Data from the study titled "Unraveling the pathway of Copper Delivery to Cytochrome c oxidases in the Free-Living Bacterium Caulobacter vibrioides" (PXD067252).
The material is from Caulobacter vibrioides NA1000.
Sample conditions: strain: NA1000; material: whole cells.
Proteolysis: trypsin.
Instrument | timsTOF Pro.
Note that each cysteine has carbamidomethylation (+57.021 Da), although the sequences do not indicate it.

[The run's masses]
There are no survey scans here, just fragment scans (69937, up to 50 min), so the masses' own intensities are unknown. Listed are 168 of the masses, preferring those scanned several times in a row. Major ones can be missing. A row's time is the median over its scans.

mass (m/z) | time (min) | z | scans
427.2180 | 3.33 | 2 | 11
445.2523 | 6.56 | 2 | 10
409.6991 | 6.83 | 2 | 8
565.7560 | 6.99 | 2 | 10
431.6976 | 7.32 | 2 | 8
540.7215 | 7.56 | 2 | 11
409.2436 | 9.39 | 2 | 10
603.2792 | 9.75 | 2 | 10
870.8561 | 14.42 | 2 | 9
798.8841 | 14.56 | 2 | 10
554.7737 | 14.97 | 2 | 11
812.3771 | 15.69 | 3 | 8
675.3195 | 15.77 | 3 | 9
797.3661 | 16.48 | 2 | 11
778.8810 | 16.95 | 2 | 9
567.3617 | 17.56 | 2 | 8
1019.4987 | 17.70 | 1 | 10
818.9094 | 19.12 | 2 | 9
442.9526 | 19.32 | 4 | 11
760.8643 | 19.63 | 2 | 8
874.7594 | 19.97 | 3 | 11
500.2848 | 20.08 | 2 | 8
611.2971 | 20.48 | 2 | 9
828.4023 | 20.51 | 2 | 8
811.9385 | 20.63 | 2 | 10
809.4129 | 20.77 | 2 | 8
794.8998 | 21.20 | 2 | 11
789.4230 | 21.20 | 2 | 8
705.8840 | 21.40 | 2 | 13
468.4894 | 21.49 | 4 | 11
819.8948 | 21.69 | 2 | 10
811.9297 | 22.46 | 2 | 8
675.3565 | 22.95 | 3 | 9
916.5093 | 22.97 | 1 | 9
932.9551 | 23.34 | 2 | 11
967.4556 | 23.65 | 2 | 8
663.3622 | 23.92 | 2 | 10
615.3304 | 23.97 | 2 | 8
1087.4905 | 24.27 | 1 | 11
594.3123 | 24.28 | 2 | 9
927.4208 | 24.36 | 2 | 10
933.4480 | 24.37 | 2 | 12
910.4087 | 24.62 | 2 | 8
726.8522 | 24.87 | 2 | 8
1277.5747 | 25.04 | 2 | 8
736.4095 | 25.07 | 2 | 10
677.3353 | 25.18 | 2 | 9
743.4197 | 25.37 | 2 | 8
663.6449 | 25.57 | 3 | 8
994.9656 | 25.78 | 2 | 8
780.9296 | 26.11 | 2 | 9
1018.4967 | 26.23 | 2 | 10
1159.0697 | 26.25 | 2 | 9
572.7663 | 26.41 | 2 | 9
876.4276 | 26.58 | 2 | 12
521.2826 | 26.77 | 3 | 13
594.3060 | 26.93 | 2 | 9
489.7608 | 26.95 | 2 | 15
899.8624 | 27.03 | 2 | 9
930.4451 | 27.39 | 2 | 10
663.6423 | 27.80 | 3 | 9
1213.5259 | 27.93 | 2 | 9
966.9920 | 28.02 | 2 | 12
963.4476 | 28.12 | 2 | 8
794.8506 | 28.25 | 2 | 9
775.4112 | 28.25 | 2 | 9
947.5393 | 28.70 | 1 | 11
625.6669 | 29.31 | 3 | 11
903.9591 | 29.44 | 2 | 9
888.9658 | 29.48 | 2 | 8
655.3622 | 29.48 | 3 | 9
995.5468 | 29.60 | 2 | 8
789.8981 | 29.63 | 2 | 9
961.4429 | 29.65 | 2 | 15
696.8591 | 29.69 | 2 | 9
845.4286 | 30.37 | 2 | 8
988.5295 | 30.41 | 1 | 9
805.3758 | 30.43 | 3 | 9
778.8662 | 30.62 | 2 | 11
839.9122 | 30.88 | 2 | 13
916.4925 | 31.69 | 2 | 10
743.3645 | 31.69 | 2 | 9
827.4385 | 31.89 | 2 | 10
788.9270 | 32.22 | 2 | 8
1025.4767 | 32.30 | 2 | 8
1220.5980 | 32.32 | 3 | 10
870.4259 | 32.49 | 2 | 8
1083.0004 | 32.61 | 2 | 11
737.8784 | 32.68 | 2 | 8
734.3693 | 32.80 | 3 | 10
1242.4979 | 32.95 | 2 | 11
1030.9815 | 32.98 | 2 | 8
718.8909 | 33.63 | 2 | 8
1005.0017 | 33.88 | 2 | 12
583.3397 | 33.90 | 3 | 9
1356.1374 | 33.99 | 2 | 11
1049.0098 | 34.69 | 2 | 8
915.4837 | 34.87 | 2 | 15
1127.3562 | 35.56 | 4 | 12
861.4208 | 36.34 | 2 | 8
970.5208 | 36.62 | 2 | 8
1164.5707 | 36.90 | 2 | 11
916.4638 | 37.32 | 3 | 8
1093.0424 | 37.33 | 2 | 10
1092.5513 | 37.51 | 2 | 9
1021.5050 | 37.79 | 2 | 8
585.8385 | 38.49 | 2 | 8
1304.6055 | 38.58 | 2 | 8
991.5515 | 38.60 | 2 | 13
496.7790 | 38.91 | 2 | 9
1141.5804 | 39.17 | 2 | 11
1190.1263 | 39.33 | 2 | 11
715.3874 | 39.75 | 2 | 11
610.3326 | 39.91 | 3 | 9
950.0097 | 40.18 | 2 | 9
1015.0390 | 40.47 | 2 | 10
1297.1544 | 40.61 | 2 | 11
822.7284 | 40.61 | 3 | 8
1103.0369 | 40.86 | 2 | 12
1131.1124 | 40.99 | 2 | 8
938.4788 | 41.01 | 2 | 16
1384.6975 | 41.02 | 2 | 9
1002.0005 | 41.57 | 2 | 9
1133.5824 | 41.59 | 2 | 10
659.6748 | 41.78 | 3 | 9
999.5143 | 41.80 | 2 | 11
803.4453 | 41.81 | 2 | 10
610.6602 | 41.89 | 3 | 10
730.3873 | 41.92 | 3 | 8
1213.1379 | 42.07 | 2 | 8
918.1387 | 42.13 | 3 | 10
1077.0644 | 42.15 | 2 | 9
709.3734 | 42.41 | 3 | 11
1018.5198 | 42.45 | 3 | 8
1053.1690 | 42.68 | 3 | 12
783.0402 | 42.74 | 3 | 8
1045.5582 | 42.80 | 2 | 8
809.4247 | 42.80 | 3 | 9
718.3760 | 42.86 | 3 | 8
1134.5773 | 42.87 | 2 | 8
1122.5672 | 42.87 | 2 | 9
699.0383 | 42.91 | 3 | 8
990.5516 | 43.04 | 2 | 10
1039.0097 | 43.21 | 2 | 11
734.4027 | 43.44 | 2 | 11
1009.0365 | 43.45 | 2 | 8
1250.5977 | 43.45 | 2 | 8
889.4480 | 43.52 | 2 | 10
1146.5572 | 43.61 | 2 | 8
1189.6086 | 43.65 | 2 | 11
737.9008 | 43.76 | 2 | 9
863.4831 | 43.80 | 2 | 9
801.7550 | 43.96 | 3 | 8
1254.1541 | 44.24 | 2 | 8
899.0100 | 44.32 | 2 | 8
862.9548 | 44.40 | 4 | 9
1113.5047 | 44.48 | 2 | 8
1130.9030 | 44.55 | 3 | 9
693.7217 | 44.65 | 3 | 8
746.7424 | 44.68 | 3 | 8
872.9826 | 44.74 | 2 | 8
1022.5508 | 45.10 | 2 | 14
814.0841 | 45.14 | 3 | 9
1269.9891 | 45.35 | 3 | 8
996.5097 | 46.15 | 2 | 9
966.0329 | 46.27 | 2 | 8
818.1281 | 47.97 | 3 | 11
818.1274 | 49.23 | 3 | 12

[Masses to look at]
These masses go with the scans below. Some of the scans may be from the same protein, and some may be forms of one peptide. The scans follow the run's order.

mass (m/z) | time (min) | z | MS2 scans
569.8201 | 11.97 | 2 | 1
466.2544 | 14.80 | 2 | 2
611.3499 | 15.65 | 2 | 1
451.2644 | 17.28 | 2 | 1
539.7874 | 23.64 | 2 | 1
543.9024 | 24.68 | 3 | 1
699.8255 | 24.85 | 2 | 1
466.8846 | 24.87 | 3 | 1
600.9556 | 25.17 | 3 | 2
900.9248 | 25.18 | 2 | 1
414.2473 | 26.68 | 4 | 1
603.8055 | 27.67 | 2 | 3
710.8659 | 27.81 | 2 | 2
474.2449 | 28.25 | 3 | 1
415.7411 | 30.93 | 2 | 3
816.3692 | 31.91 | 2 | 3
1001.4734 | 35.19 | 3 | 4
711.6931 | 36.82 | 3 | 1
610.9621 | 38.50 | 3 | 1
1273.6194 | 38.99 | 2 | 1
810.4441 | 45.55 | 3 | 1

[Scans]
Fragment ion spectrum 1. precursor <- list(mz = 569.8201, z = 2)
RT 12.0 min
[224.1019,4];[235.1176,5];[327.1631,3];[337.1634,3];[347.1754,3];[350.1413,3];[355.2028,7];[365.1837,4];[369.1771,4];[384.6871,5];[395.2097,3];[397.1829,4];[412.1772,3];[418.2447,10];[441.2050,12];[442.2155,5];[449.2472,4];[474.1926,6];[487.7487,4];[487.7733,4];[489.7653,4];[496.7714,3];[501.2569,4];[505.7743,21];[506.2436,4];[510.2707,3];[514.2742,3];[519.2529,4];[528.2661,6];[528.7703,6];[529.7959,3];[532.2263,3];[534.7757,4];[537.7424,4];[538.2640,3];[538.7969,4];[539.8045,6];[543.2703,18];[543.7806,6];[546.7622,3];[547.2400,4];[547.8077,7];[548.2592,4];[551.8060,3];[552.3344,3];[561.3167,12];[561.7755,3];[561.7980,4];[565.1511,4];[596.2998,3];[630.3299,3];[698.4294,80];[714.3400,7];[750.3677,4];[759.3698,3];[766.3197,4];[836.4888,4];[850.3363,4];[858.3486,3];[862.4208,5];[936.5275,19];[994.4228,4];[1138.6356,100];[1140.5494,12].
Matched peaks: y6 = 698.4294 | y7^2 = 418.2447 | y8 = 936.5275 | b4 = 441.2050 | b5 = 538.2640 | b9^2 = 496.7714 | p-17^2 = 561.3167
Top candidate: TTTHPNALRK
Assignment confidence: very strong, 98%

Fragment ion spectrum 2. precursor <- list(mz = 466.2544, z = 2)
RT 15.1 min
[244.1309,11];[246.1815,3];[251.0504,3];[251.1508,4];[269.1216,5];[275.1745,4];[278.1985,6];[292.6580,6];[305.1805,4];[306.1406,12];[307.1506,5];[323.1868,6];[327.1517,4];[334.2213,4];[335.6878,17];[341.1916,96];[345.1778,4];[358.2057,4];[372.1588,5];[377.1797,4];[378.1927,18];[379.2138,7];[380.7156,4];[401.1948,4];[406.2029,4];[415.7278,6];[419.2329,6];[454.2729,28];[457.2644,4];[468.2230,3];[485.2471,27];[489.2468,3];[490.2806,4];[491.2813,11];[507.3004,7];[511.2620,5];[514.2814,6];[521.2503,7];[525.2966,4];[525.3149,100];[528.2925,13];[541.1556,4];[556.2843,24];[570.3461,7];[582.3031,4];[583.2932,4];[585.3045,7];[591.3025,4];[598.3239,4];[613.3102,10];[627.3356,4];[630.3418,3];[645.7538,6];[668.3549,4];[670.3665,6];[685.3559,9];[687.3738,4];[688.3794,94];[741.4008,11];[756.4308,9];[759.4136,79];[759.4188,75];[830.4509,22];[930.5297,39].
Matched peaks: y3 = 341.1916 | y4 = 454.2729 | y5 = 525.3149 | y6 = 688.3794 | y7 = 759.4136 | y8 = 830.4509 | y8^2 = 415.7278 | b3 = 244.1309 | b6 = 591.3025 | internal LH = 251.1508 | internal AAYA = 377.1797 | internal YALH = 485.2471
Top candidate: TAAYALHGK
Assignment confidence: very strong, 99%

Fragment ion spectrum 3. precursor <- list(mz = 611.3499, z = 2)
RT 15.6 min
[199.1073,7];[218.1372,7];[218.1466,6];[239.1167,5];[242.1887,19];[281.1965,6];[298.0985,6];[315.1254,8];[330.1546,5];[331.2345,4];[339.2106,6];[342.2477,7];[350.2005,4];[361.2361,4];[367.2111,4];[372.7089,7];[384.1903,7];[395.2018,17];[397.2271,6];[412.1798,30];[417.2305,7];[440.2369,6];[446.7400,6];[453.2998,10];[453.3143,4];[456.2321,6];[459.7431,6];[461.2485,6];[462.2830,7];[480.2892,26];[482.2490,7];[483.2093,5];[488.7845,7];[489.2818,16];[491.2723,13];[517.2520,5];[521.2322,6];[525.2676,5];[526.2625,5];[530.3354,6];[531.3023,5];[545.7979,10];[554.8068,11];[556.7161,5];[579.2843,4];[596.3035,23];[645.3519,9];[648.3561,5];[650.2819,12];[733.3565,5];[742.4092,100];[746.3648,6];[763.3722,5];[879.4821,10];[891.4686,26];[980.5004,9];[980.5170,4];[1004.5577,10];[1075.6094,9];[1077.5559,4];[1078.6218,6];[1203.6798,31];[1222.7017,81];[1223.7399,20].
Matched peaks: y2 = 218.1466 | y3 = 331.2345 | y6 = 645.3519 | y7 = 742.4092 | y8 = 879.4821 | y8^2 = 440.2369 | y9 = 980.5170 | y10^2 = 554.8068 | b2 = 242.1887 | b4 = 480.2892 | b8 = 891.4686 | b9 = 1004.5577 | b10 = 1075.6094 | y9-17^2 = 482.2490 | y10-18^2 = 545.7979 | b4-18 = 462.2830 | b7-18^2 = 372.7089 | internal KTH = 367.2111 | internal PNAE = 412.1798 | internal PNAEI = 525.2676 | internal PNAEIA = 596.3035
Top candidate: LKTHPNAEIAK
Assignment confidence: very strong, 99%

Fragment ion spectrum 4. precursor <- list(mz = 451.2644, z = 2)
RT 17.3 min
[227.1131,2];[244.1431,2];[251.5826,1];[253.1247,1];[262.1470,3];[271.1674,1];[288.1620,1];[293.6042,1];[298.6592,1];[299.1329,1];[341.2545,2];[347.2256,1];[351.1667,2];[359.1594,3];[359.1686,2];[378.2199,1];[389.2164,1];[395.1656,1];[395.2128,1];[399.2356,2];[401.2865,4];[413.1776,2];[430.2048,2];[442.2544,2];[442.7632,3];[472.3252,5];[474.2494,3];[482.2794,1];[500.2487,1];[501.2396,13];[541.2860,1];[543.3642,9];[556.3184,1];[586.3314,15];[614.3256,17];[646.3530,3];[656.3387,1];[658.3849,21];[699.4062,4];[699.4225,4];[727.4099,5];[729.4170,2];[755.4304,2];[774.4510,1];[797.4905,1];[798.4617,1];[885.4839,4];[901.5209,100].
Matched peaks: y3 = 401.2865 | y4 = 472.3252 | y5 = 543.3642 | y6 = 658.3849 | b2 = 244.1431 | b3 = 359.1686 | b4 = 430.2048 | b5 = 501.2396 | b6 = 614.3256 | b7 = 727.4099 | y7-17^2 = 399.2356 | b2-17 = 227.1131 | b4-17 = 413.1776 | b6-18^2 = 298.6592 | a6 = 586.3314 | p-18^2 = 442.2544 | p = 901.5209
Top candidate: SRDAAILR
Assignment confidence: very strong, 99%

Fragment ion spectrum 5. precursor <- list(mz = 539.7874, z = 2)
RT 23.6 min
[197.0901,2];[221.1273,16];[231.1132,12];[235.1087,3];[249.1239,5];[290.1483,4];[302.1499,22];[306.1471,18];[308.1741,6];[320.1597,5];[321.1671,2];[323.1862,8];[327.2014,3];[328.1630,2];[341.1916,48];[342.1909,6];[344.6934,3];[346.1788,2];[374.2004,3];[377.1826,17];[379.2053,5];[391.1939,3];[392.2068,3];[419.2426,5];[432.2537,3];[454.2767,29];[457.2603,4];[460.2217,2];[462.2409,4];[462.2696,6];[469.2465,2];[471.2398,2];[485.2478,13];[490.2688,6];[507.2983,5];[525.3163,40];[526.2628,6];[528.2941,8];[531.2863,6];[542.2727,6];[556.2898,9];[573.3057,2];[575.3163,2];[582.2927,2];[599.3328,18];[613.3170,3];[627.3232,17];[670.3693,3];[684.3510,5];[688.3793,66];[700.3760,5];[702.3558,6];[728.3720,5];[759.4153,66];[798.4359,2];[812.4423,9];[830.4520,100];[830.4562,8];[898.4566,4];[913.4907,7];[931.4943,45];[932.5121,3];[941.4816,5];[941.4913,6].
Against scan 2, this peptide measures about 147.07 Da heavier. Shared peaks include scan 2's y3, y4, y5, y6, y7 and y8. Shifted by that mass: scan 2's b3 to 391.1939 (b4 here).
Matched peaks: y3 = 341.1916 | y4 = 454.2767 | y5 = 525.3163 | y6 = 688.3793 | y6^2 = 344.6934 | y7 = 759.4153 | y8 = 830.4520 | y9 = 931.4943 | b2 = 249.1239 | b3 = 320.1597 | b4 = 391.1939 | y9-18 = 913.4907 | b2-18 = 231.1132 | b3-18 = 302.1499 | a2 = 221.1273 | internal AY = 235.1087 | internal AAY = 306.1471 | internal LHG = 308.1741 | internal AAYA = 377.1826 | internal YALH = 485.2478
Top candidate: FTAAYALHGK
Assignment confidence: very strong, 99%

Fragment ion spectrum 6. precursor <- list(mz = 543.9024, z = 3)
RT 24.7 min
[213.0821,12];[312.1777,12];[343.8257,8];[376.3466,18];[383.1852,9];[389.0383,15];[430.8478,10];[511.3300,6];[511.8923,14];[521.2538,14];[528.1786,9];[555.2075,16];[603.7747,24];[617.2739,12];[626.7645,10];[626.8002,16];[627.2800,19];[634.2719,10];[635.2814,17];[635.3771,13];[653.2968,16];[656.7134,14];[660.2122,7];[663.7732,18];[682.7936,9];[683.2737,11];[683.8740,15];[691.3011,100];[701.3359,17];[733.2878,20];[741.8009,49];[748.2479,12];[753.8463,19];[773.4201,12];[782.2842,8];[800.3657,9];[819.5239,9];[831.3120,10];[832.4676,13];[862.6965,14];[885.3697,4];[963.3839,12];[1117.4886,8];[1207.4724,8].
Matched peaks: -
Top candidate: not identified

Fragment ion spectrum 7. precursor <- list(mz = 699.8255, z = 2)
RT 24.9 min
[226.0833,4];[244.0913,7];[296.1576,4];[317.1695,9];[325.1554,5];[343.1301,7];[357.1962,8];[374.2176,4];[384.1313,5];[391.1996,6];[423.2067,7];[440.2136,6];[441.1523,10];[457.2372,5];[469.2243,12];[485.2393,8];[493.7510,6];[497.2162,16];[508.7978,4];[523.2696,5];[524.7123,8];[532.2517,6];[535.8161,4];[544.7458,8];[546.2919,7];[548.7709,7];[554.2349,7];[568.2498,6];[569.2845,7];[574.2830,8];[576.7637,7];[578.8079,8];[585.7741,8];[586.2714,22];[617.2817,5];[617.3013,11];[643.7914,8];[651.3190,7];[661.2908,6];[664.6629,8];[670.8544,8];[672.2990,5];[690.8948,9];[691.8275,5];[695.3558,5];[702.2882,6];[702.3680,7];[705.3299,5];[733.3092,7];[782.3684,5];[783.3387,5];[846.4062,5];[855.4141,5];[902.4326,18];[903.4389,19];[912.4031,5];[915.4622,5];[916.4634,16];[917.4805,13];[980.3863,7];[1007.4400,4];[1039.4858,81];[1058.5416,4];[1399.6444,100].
Matched peaks: y3 = 374.2176 | y5 = 617.3013 | y7^2 = 423.2067 | y8 = 902.4326 | y9 = 1039.4858 | y10^2 = 585.7741 | b4 = 497.2162 | b5 = 554.2349 | y10-18^2 = 576.7637 | b6-18^2 = 325.1554 | b9-18 = 1007.4400 | b10-18^2 = 568.2498 | a4 = 469.2243 | internal DMH = 384.1313 | internal DMHG = 441.1523 | y8+i = 903.4389
Top candidate: LDMHGLDQDQAR
Assignment confidence: very strong, 99%

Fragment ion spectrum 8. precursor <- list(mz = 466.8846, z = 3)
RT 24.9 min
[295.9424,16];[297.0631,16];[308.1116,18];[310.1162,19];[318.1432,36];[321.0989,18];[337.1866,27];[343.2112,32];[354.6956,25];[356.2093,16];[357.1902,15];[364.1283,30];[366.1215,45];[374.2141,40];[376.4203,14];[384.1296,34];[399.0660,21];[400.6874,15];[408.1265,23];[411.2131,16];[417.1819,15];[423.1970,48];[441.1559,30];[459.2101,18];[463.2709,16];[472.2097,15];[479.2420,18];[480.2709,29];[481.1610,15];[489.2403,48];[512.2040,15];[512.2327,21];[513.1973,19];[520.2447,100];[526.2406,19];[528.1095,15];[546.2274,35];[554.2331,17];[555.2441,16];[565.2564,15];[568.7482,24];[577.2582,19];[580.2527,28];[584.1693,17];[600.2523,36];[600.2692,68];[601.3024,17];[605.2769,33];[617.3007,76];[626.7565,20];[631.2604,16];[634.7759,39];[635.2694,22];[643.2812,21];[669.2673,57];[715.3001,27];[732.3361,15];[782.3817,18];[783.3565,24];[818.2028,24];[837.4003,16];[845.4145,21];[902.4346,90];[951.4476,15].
Same neutral mass as scan 7, in a different charge state and at about the same time. Recurring here: scan 7's b5, y3, y5 and y8.
Matched peaks: y3 = 374.2141 | y4 = 489.2403 | y5 = 617.3007 | y6 = 732.3361 | y7 = 845.4145 | y8 = 902.4346 | y9^2 = 520.2447 | y11^2 = 643.2812 | b5 = 554.2331 | b10^2 = 577.2582 | y3-17 = 357.1902 | y4-17 = 472.2097 | y5-17 = 600.2692 | y6-17 = 715.3001 | y11-17^2 = 634.7759 | b10-17^2 = 568.7482 | a5 = 526.2406 | internal HGLD = 423.1970 | internal DMHG = 441.1559
Top candidate: LDMHGLDQDQAR
Assignment confidence: very strong, 99%

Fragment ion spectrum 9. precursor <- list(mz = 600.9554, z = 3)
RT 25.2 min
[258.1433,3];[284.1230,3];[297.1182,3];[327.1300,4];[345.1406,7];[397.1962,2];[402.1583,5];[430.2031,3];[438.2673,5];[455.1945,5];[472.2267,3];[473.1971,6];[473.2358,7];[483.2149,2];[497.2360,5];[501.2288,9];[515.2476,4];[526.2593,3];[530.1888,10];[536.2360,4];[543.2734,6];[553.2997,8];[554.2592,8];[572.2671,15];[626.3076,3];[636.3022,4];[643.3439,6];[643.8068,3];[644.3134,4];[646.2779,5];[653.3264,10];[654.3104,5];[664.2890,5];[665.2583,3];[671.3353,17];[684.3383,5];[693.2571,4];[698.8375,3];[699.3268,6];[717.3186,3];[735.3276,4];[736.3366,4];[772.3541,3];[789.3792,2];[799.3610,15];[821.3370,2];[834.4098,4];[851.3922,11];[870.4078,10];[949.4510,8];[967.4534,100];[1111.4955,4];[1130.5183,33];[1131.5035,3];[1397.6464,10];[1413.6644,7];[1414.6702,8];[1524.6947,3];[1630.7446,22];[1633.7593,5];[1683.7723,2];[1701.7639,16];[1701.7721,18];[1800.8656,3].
Matched peaks: y3 = 438.2673 | y4 = 553.2997 | y5 = 684.3383 | y6 = 799.3610 | y7 = 870.4078 | y8 = 967.4534 | y9 = 1130.5183 | y11^2 = 643.8068 | y12 = 1414.6702 | y13^2 = 772.3541 | y14 = 1630.7446 | y15 = 1701.7721 | y15^2 = 851.3922 | b3 = 258.1433 | b5 = 515.2476 | b6 = 572.2671 | b7 = 671.3353 | b8 = 834.4098 | y8-18 = 949.4510 | y12-17 = 1397.6464 | y12-18^2 = 698.8375 | y12-17^2 = 699.3268 | y15-18 = 1683.7723 | b5-18 = 497.2360 | b6-18 = 554.2592 | b7-18 = 653.3264 | b7-17 = 654.3104 | a7 = 643.3439 | internal PAD = 284.1230 | internal SEQ-18 = 327.1300 | internal SEQ = 345.1406 | internal SEQG = 402.1583 | internal PADMD = 530.1888 | internal PADMDY = 693.2571 | y11^2+i = 644.3134
Top candidate: VASEQGVYPADMDYKK
Assignment confidence: very strong, 99%

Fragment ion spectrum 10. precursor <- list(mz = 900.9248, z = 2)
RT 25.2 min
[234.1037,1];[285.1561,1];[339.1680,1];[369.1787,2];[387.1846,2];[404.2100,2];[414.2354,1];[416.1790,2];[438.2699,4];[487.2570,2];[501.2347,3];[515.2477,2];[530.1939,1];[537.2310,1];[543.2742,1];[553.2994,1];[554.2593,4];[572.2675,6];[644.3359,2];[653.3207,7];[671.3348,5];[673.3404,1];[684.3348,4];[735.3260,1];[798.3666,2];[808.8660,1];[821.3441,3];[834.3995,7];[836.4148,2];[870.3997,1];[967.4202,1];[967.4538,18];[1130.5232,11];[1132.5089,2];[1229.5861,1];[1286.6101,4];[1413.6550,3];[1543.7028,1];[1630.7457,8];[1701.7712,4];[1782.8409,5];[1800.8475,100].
Same neutral mass as scan 9, at another charge and at about the same time. Shared peaks include that scan's y3, y4, y5, y7, y8, y9, y14 and y15.
Matched peaks: y3 = 438.2699 | y4 = 553.2994 | y5 = 684.3348 | y7 = 870.3997 | y8 = 967.4538 | y9 = 1130.5232 | y10 = 1229.5861 | y11 = 1286.6101 | y13 = 1543.7028 | y14 = 1630.7457 | y15 = 1701.7712 | b4 = 387.1846 | b5 = 515.2477 | b6 = 572.2675 | b7 = 671.3348 | b8 = 834.3995 | b4-18 = 369.1787 | b6-18 = 554.2593 | b7-18 = 653.3207 | p = 1800.8475 | internal QGV = 285.1561 | internal ASEQ = 416.1790 | internal PADMD = 530.1939
Top candidate: VASEQGVYPADMDYKK
Assignment confidence: very strong, 99%

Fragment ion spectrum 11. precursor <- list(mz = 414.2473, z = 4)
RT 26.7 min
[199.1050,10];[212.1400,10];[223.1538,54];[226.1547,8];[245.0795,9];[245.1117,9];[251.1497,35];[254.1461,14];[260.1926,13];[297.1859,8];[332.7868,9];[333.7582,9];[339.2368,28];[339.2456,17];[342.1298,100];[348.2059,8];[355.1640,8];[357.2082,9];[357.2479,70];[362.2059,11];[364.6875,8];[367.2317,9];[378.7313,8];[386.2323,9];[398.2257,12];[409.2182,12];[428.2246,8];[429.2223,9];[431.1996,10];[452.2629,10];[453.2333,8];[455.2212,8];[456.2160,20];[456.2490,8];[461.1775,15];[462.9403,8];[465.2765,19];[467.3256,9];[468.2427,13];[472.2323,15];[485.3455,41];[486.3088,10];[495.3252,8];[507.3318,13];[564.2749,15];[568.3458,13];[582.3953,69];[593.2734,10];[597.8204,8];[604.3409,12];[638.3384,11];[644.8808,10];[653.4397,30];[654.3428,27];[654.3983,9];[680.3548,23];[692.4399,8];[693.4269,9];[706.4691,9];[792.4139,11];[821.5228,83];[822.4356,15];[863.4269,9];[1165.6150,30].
Matched peaks: y2 = 260.1926 | y3 = 357.2479 | y4 = 485.3455 | y5 = 582.3953 | y6 = 653.4397 | y8 = 821.5228 | b2 = 251.1497 | b3 = 348.2059 | y3-18 = 339.2368 | y12-18^2 = 644.8808 | a2 = 223.1538 | internal PED = 342.1298
Top candidate: LHPEDLKPAAPKPLK
Assignment confidence: very strong, 99%

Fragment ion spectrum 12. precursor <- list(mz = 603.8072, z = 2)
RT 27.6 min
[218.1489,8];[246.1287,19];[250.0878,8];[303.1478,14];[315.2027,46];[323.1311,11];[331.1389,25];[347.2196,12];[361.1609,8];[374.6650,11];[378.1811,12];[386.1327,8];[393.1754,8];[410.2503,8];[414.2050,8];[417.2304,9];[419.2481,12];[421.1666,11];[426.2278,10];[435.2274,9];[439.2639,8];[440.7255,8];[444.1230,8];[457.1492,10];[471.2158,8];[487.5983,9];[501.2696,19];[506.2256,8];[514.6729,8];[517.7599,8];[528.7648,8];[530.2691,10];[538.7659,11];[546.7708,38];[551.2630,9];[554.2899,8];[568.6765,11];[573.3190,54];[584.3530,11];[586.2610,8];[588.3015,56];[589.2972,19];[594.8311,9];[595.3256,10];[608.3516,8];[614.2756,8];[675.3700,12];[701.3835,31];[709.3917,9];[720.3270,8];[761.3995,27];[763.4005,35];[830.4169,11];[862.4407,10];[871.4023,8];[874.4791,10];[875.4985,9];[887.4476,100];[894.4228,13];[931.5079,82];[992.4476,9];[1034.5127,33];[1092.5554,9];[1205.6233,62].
Matched peaks: y2 = 218.1489 | y3 = 315.2027 | y5 = 501.2696 | y6 = 588.3015 | y7 = 701.3835 | y8 = 830.4169 | y9 = 887.4476 | y10 = 1034.5127 | y10^2 = 517.7599 | b5 = 506.2256 | y4-18 = 426.2278 | y9-18^2 = 435.2274
Top candidate: ATFGELSGEPAK
Assignment confidence: strong, 90%

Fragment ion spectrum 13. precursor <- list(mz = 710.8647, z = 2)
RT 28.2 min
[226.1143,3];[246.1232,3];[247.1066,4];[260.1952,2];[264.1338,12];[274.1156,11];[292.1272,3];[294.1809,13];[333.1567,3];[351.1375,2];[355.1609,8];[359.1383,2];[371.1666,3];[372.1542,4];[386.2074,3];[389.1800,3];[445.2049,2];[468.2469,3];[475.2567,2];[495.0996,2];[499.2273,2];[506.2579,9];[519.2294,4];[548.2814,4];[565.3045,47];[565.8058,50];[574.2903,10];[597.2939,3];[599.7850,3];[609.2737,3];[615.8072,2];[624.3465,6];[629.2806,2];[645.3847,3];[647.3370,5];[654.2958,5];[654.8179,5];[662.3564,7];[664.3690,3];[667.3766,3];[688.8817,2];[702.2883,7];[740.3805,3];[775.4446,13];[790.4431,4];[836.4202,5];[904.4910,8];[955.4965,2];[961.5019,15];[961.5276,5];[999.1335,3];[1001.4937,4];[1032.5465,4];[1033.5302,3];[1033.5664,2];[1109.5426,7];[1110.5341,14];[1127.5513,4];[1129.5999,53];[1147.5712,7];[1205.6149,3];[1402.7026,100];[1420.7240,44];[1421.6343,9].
Matched peaks: y2 = 294.1809 | y4 = 506.2579 | y5 = 662.3564 | y6 = 775.4446 | y7 = 904.4910 | y8 = 961.5019 | y9 = 1032.5465 | y10 = 1129.5999 | y10^2 = 565.3045 | b2 = 292.1272 | b3 = 389.1800 | b10 = 1127.5513 | b2-18 = 274.1156 | b3-18 = 371.1666 | b3-17 = 372.1542 | b5-18 = 499.2273 | b10-18 = 1109.5426 | b10-17 = 1110.5341 | a2 = 264.1338 | p = 1420.7240 | internal PAGE = 355.1609 | internal PAGEI = 468.2469 | internal PAGEIR = 624.3465 | y10^2+i = 565.8058
Top candidate: QYPAGEIRPDFK
Assignment confidence: very strong, 99%

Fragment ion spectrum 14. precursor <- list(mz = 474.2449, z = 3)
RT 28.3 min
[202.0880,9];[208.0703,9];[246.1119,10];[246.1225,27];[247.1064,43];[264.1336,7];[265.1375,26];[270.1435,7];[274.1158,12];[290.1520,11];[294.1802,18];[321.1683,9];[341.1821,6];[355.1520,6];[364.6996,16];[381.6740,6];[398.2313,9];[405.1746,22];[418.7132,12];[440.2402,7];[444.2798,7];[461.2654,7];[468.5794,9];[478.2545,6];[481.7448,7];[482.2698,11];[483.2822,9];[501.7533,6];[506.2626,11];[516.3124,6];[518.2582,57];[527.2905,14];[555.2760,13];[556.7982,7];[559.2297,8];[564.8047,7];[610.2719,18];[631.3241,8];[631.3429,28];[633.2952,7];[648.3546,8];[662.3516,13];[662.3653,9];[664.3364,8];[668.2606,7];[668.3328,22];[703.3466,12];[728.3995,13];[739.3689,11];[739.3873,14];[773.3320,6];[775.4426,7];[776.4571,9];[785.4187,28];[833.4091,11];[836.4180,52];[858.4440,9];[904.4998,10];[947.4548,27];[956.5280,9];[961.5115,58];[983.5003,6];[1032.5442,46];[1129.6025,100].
Same neutral mass as scan 13, at another charge and at about the same time. Recurring here: that scan's y2, y4, y5, y6, y7, y8, y9 and y10.
Matched peaks: y2 = 294.1802 | y4 = 506.2626 | y5 = 662.3653 | y6 = 775.4426 | y7 = 904.4998 | y8 = 961.5115 | y9 = 1032.5442 | y10 = 1129.6025 | y10-17^2 = 556.7982 | b2-18 = 274.1158 | b10-18^2 = 555.2760 | a2 = 264.1336 | internal IRPD = 482.2698
Top candidate: QYPAGEIRPDFK
Assignment confidence: very strong, 99%

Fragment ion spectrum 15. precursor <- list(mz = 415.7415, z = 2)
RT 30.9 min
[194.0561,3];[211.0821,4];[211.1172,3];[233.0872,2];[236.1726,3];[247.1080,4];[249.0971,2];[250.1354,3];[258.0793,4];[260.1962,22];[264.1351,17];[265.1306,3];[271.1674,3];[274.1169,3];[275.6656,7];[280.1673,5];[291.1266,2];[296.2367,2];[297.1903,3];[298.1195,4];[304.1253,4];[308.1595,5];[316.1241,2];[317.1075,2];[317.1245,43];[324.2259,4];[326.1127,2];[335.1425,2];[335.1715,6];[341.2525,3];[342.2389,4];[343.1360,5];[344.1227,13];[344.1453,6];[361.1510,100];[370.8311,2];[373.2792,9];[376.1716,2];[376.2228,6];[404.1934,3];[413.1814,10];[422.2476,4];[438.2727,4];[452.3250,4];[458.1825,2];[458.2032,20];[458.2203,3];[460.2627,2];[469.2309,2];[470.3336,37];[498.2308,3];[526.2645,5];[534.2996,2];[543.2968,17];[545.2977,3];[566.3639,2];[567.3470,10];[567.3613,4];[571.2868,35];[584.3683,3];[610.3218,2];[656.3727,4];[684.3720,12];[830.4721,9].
Matched peaks: y2 = 260.1962 | y3 = 373.2792 | y4 = 470.3336 | b3 = 361.1510 | b4 = 458.2032 | b5 = 571.2868 | b6 = 684.3720 | b3-17 = 344.1227 | a5 = 543.2968 | a6 = 656.3727 | p = 830.4721 | internal PLI = 324.2259
Top candidate: VNM[+15.9949]PLIK
Assignment confidence: weak, 50%
Not ruled out: VM[+15.9949]NPLIK - very weak, 15%
Two adjacent residues could be the other way round.

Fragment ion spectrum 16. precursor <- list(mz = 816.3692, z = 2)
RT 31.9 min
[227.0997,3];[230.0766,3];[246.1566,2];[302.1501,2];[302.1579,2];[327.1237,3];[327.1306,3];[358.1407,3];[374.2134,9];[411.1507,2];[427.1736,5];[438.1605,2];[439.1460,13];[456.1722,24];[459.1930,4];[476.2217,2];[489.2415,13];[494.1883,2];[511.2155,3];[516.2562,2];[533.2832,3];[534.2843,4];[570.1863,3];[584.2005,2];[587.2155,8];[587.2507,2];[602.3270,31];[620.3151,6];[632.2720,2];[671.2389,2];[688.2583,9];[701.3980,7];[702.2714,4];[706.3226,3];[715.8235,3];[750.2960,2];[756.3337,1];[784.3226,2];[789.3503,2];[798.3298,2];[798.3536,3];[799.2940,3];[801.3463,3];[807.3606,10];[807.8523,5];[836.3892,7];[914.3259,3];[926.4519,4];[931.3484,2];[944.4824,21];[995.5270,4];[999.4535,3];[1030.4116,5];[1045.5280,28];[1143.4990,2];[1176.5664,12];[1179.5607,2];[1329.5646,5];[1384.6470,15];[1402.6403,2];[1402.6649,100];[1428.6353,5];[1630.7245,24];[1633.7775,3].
Matched peaks: y2 = 246.1566 | y3 = 374.2134 | y4 = 489.2415 | y5 = 602.3270 | y6 = 701.3980 | y8 = 944.4824 | y9 = 1045.5280 | y10 = 1176.5664 | y12 = 1402.6649 | b2 = 230.0766 | b3 = 327.1306 | b4 = 456.1722 | b5 = 587.2155 | b6 = 688.2583 | b8 = 931.3484 | b9 = 1030.4116 | b10 = 1143.4990 | y12-18 = 1384.6470 | b4-18 = 438.1605 | b4-17 = 439.1460 | b5-17 = 570.1863 | b6-17 = 671.2389 | b7-17 = 799.2940 | b8-17 = 914.3259 | p-18^2 = 807.3606 | p-17^2 = 807.8523 | internal PEM = 358.1407 | internal PEMT = 459.1930 | internal PEMTQ = 587.2507
Top candidate: DNPEMTQDVLDQAR
Assignment confidence: very strong, 98%

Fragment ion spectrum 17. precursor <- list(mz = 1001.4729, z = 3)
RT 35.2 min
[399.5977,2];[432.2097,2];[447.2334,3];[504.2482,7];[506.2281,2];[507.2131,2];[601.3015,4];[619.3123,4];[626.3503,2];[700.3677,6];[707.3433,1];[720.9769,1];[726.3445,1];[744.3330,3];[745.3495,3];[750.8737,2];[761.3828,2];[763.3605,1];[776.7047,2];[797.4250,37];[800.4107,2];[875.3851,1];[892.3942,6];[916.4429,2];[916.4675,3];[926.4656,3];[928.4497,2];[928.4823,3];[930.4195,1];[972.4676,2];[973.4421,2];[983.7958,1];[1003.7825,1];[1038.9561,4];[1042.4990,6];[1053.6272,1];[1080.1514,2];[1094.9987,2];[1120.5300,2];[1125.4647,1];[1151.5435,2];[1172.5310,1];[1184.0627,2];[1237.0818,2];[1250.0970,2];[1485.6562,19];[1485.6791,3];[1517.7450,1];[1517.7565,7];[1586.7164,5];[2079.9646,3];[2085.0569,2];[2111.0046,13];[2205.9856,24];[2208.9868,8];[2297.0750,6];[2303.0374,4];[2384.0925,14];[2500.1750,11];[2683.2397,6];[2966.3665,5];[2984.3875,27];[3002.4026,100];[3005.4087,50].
Relative to scan 12, this peptide measures about 1795.80 Da heavier. Recurring here: that scan's b5. Moved by the same mass: that scan's y3 to 2111.0046 (y20 here), y5 to 2297.0750 (y22 here), y6 to 2384.0925 (y23 here), y9 to 2683.2397 (y26 here).
Matched peaks: y4 = 447.2334 | y5 = 504.2482 | y7 = 700.3677 | y8 = 797.4250 | y9 = 926.4656 | y11 = 1172.5310 | y14 = 1485.6562 | y15 = 1586.7164 | y20 = 2111.0046 | y21^2 = 1120.5300 | y22 = 2297.0750 | y23 = 2384.0925 | y26 = 2683.2397 | b5 = 506.2281 | b6 = 619.3123 | b8 = 763.3605 | b9 = 892.3942 | b15 = 1517.7450 | b20^2 = 1038.9561 | b21 = 2205.9856 | b22 = 2303.0374 | b24^2 = 1250.0970 | y23-17^2 = 1184.0627 | b6-18 = 601.3015 | b8-18 = 745.3495 | b11-18 = 1042.4990 | b15-17^2 = 750.8737 | b19-18^2 = 972.4676 | b21-17^2 = 1094.9987 | p = 3002.4026 | internal PAKVET = 626.3503
Top candidate: ATFGELSGEPAKVETPDTMDEPPVGQSGR
Assignment confidence: very strong, 99%

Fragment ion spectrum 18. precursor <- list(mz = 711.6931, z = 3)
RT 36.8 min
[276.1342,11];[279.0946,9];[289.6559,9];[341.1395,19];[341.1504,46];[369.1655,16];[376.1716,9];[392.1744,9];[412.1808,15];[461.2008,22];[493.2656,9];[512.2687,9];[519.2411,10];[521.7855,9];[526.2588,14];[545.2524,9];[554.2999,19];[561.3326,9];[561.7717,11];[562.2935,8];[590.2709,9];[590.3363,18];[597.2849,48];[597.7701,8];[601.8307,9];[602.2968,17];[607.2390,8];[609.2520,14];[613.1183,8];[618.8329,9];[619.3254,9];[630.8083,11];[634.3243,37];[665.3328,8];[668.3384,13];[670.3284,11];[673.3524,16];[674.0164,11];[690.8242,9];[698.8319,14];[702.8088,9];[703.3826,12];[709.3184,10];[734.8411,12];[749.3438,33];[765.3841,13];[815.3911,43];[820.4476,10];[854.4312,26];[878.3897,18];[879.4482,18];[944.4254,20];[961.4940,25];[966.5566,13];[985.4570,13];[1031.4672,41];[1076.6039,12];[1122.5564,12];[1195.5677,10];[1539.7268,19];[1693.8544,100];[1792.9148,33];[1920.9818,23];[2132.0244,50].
Matched peaks: -
Top candidate: no reliable match

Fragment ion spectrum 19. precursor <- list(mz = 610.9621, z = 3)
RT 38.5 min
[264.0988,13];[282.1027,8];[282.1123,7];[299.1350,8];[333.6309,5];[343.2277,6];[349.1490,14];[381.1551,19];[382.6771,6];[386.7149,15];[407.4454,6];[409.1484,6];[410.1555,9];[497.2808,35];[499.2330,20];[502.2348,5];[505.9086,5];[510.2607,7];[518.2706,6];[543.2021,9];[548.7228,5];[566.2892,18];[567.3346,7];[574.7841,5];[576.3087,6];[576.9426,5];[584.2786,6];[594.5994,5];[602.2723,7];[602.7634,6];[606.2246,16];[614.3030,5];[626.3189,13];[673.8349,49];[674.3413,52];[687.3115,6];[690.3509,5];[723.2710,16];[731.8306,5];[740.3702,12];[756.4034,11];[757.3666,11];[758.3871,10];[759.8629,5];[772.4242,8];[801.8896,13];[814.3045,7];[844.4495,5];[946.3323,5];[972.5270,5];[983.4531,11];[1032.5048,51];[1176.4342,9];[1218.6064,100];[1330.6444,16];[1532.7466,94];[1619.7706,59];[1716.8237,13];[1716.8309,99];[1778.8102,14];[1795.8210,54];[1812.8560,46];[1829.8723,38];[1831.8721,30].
Matched peaks: y7 = 772.4242 | y7^2 = 386.7149 | y9 = 1032.5048 | y10^2 = 566.2892 | y11 = 1218.6064 | y12^2 = 673.8349 | y13 = 1532.7466 | y14 = 1619.7706 | y15 = 1716.8309 | b3 = 299.1350 | y5-17 = 567.3346 | b3-17 = 282.1123 | y12^2+i = 674.3413
Top candidate: NPSWQSVMEGMGVRPR
Assignment confidence: very strong, 99%

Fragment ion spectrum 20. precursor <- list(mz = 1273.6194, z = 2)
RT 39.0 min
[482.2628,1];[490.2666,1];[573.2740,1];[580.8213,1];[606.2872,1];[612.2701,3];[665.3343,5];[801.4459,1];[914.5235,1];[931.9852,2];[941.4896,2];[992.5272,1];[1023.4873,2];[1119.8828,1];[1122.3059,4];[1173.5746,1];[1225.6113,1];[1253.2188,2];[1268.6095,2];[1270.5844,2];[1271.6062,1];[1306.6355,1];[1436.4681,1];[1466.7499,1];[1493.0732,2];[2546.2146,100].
Matched peaks: y4 = 490.2666 | y9 = 1023.4873 | b8 = 665.3343 | b11 = 992.5272 | b15 = 1466.7499
Top candidate: AITGGHGADVIYDPVGGDVFDESVR
Assignment confidence: strong, 90%

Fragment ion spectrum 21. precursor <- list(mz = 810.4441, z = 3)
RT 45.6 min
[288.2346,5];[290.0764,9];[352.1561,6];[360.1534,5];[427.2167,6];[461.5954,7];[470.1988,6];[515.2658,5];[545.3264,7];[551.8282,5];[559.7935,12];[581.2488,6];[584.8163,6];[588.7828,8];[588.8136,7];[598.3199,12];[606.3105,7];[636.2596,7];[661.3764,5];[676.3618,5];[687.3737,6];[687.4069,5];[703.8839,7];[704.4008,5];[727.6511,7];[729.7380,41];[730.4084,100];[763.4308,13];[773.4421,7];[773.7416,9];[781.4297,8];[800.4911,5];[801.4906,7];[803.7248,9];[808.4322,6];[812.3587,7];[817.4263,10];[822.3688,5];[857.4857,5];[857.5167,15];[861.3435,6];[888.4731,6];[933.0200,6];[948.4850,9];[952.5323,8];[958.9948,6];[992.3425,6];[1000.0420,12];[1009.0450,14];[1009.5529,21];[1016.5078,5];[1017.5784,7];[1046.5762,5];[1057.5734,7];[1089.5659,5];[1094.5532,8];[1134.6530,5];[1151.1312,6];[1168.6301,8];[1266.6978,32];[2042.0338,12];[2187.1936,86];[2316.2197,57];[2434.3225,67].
Matched peaks: y5 = 545.3264 | y7 = 687.4069 | y8 = 800.4911 | y9 = 857.5167 | y16^2 = 703.8839 | y20^2 = 952.5323 | y23 = 2187.1936 | y23^3 = 729.7380 | y24 = 2316.2197 | internal PGEW = 470.1988
Top candidate: LEPGEWVLVHGAAGGVGLAAVDLAK
Assignment confidence: strong, 90%

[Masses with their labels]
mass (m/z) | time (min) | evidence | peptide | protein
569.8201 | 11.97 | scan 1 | TTTHPNALRK | Tryptophan halogenase superfamily protein (A0A0H3C756)
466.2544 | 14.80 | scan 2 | TAAYALHGK | Periplasmic protein (A0A0H3C5S3)
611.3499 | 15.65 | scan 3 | LKTHPNAEIAK | Conserved hypothetical membrane protein (A0A0H3CDJ6)
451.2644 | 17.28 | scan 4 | SRDAAILR | Conserved hypothetical membrane protein (A0A0H3CDJ6)
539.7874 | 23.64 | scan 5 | FTAAYALHGK | Periplasmic protein (A0A0H3C5S3)
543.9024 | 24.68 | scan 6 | no label | -
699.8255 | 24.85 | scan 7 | LDMHGLDQDQAR | MuttS related protein (A0A0H3CCN6)
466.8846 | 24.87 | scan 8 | LDMHGLDQDQAR | MuttS related protein (A0A0H3CCN6)
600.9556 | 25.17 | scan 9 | VASEQGVYPADMDYKK | ABC transporter substrate-binding protein (A0A0H3CCW7)
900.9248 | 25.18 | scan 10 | VASEQGVYPADMDYKK | ABC transporter substrate-binding protein (A0A0H3CCW7)
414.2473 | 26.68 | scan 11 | LHPEDLKPAAPKPLK | MuttS related protein (A0A0H3CCN6)
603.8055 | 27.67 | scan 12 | ATFGELSGEPAK | Uncharacterized protein (A0A0H3ICZ4)
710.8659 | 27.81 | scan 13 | QYPAGEIRPDFK | Conserved hypothetical membrane protein (A0A0H3CDJ6)
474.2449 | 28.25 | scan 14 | QYPAGEIRPDFK | Conserved hypothetical membrane protein (A0A0H3CDJ6)
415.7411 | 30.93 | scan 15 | VNM[+15.9949]PLIK (uncertain) | Quinone oxidoreductase (A0A0H3C6C3), if the peptide is right
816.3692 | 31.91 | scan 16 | DNPEMTQDVLDQAR | ABC transporter substrate-binding protein (A0A0H3CCW7)
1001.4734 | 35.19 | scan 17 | ATFGELSGEPAKVETPDTMDEPPVGQSGR | Uncharacterized protein (A0A0H3ICZ4)
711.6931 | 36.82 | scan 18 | no label | -
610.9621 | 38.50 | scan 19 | NPSWQSVMEGMGVRPR | Tryptophan halogenase superfamily protein (A0A0H3C756)
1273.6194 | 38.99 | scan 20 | AITGGHGADVIYDPVGGDVFDESVR | Quinone oxidoreductase (A0A0H3C6C3)
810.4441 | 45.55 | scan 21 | LEPGEWVLVHGAAGGVGLAAVDLAK | Quinone oxidoreductase (A0A0H3C6C3)

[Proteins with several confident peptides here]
- Scans 1 and 19: 2 peptides of Tryptophan halogenase superfamily protein (CCNA_01023, A0A0H3C756). These scans cover residues 2-11 and 442-457 of its 516 residues.
- Scans 2 and 5: 2 peptides of Periplasmic protein (CCNA_00023, A0A0H3C5S3). These scans cover residues 47-56 of its 110 residues.
- Scans 3, 4, 13 and 14: 3 peptides of Conserved hypothetical membrane protein (CCNA_03532, A0A0H3CDJ6). These scans cover residues 6-13, 420-430 and 442-453 of its 582 residues.
- Scans 7, 8 and 11: 2 peptides of MuttS related protein (CCNA_03855, A0A0H3CCN6). These scans cover residues 66-80 and 105-116 of its 189 residues.
- Scans 9, 10 and 16: 2 peptides of ABC transporter substrate-binding protein (CCNA_02716, A0A0H3CCW7). These scans cover residues 263-276 and 308-323 of its 334 residues.
- Scans 12 and 17: 2 peptides of Uncharacterized protein (CCNA_03901, A0A0H3ICZ4). These scans cover residues 76-104 of its 107 residues.
- Scans 20 and 21: 2 peptides of Quinone oxidoreductase (CCNA_00809, A0A0H3C6C3). These scans cover residues 144-168 and 209-233 of its 331 residues. Scan 15 may belong here too.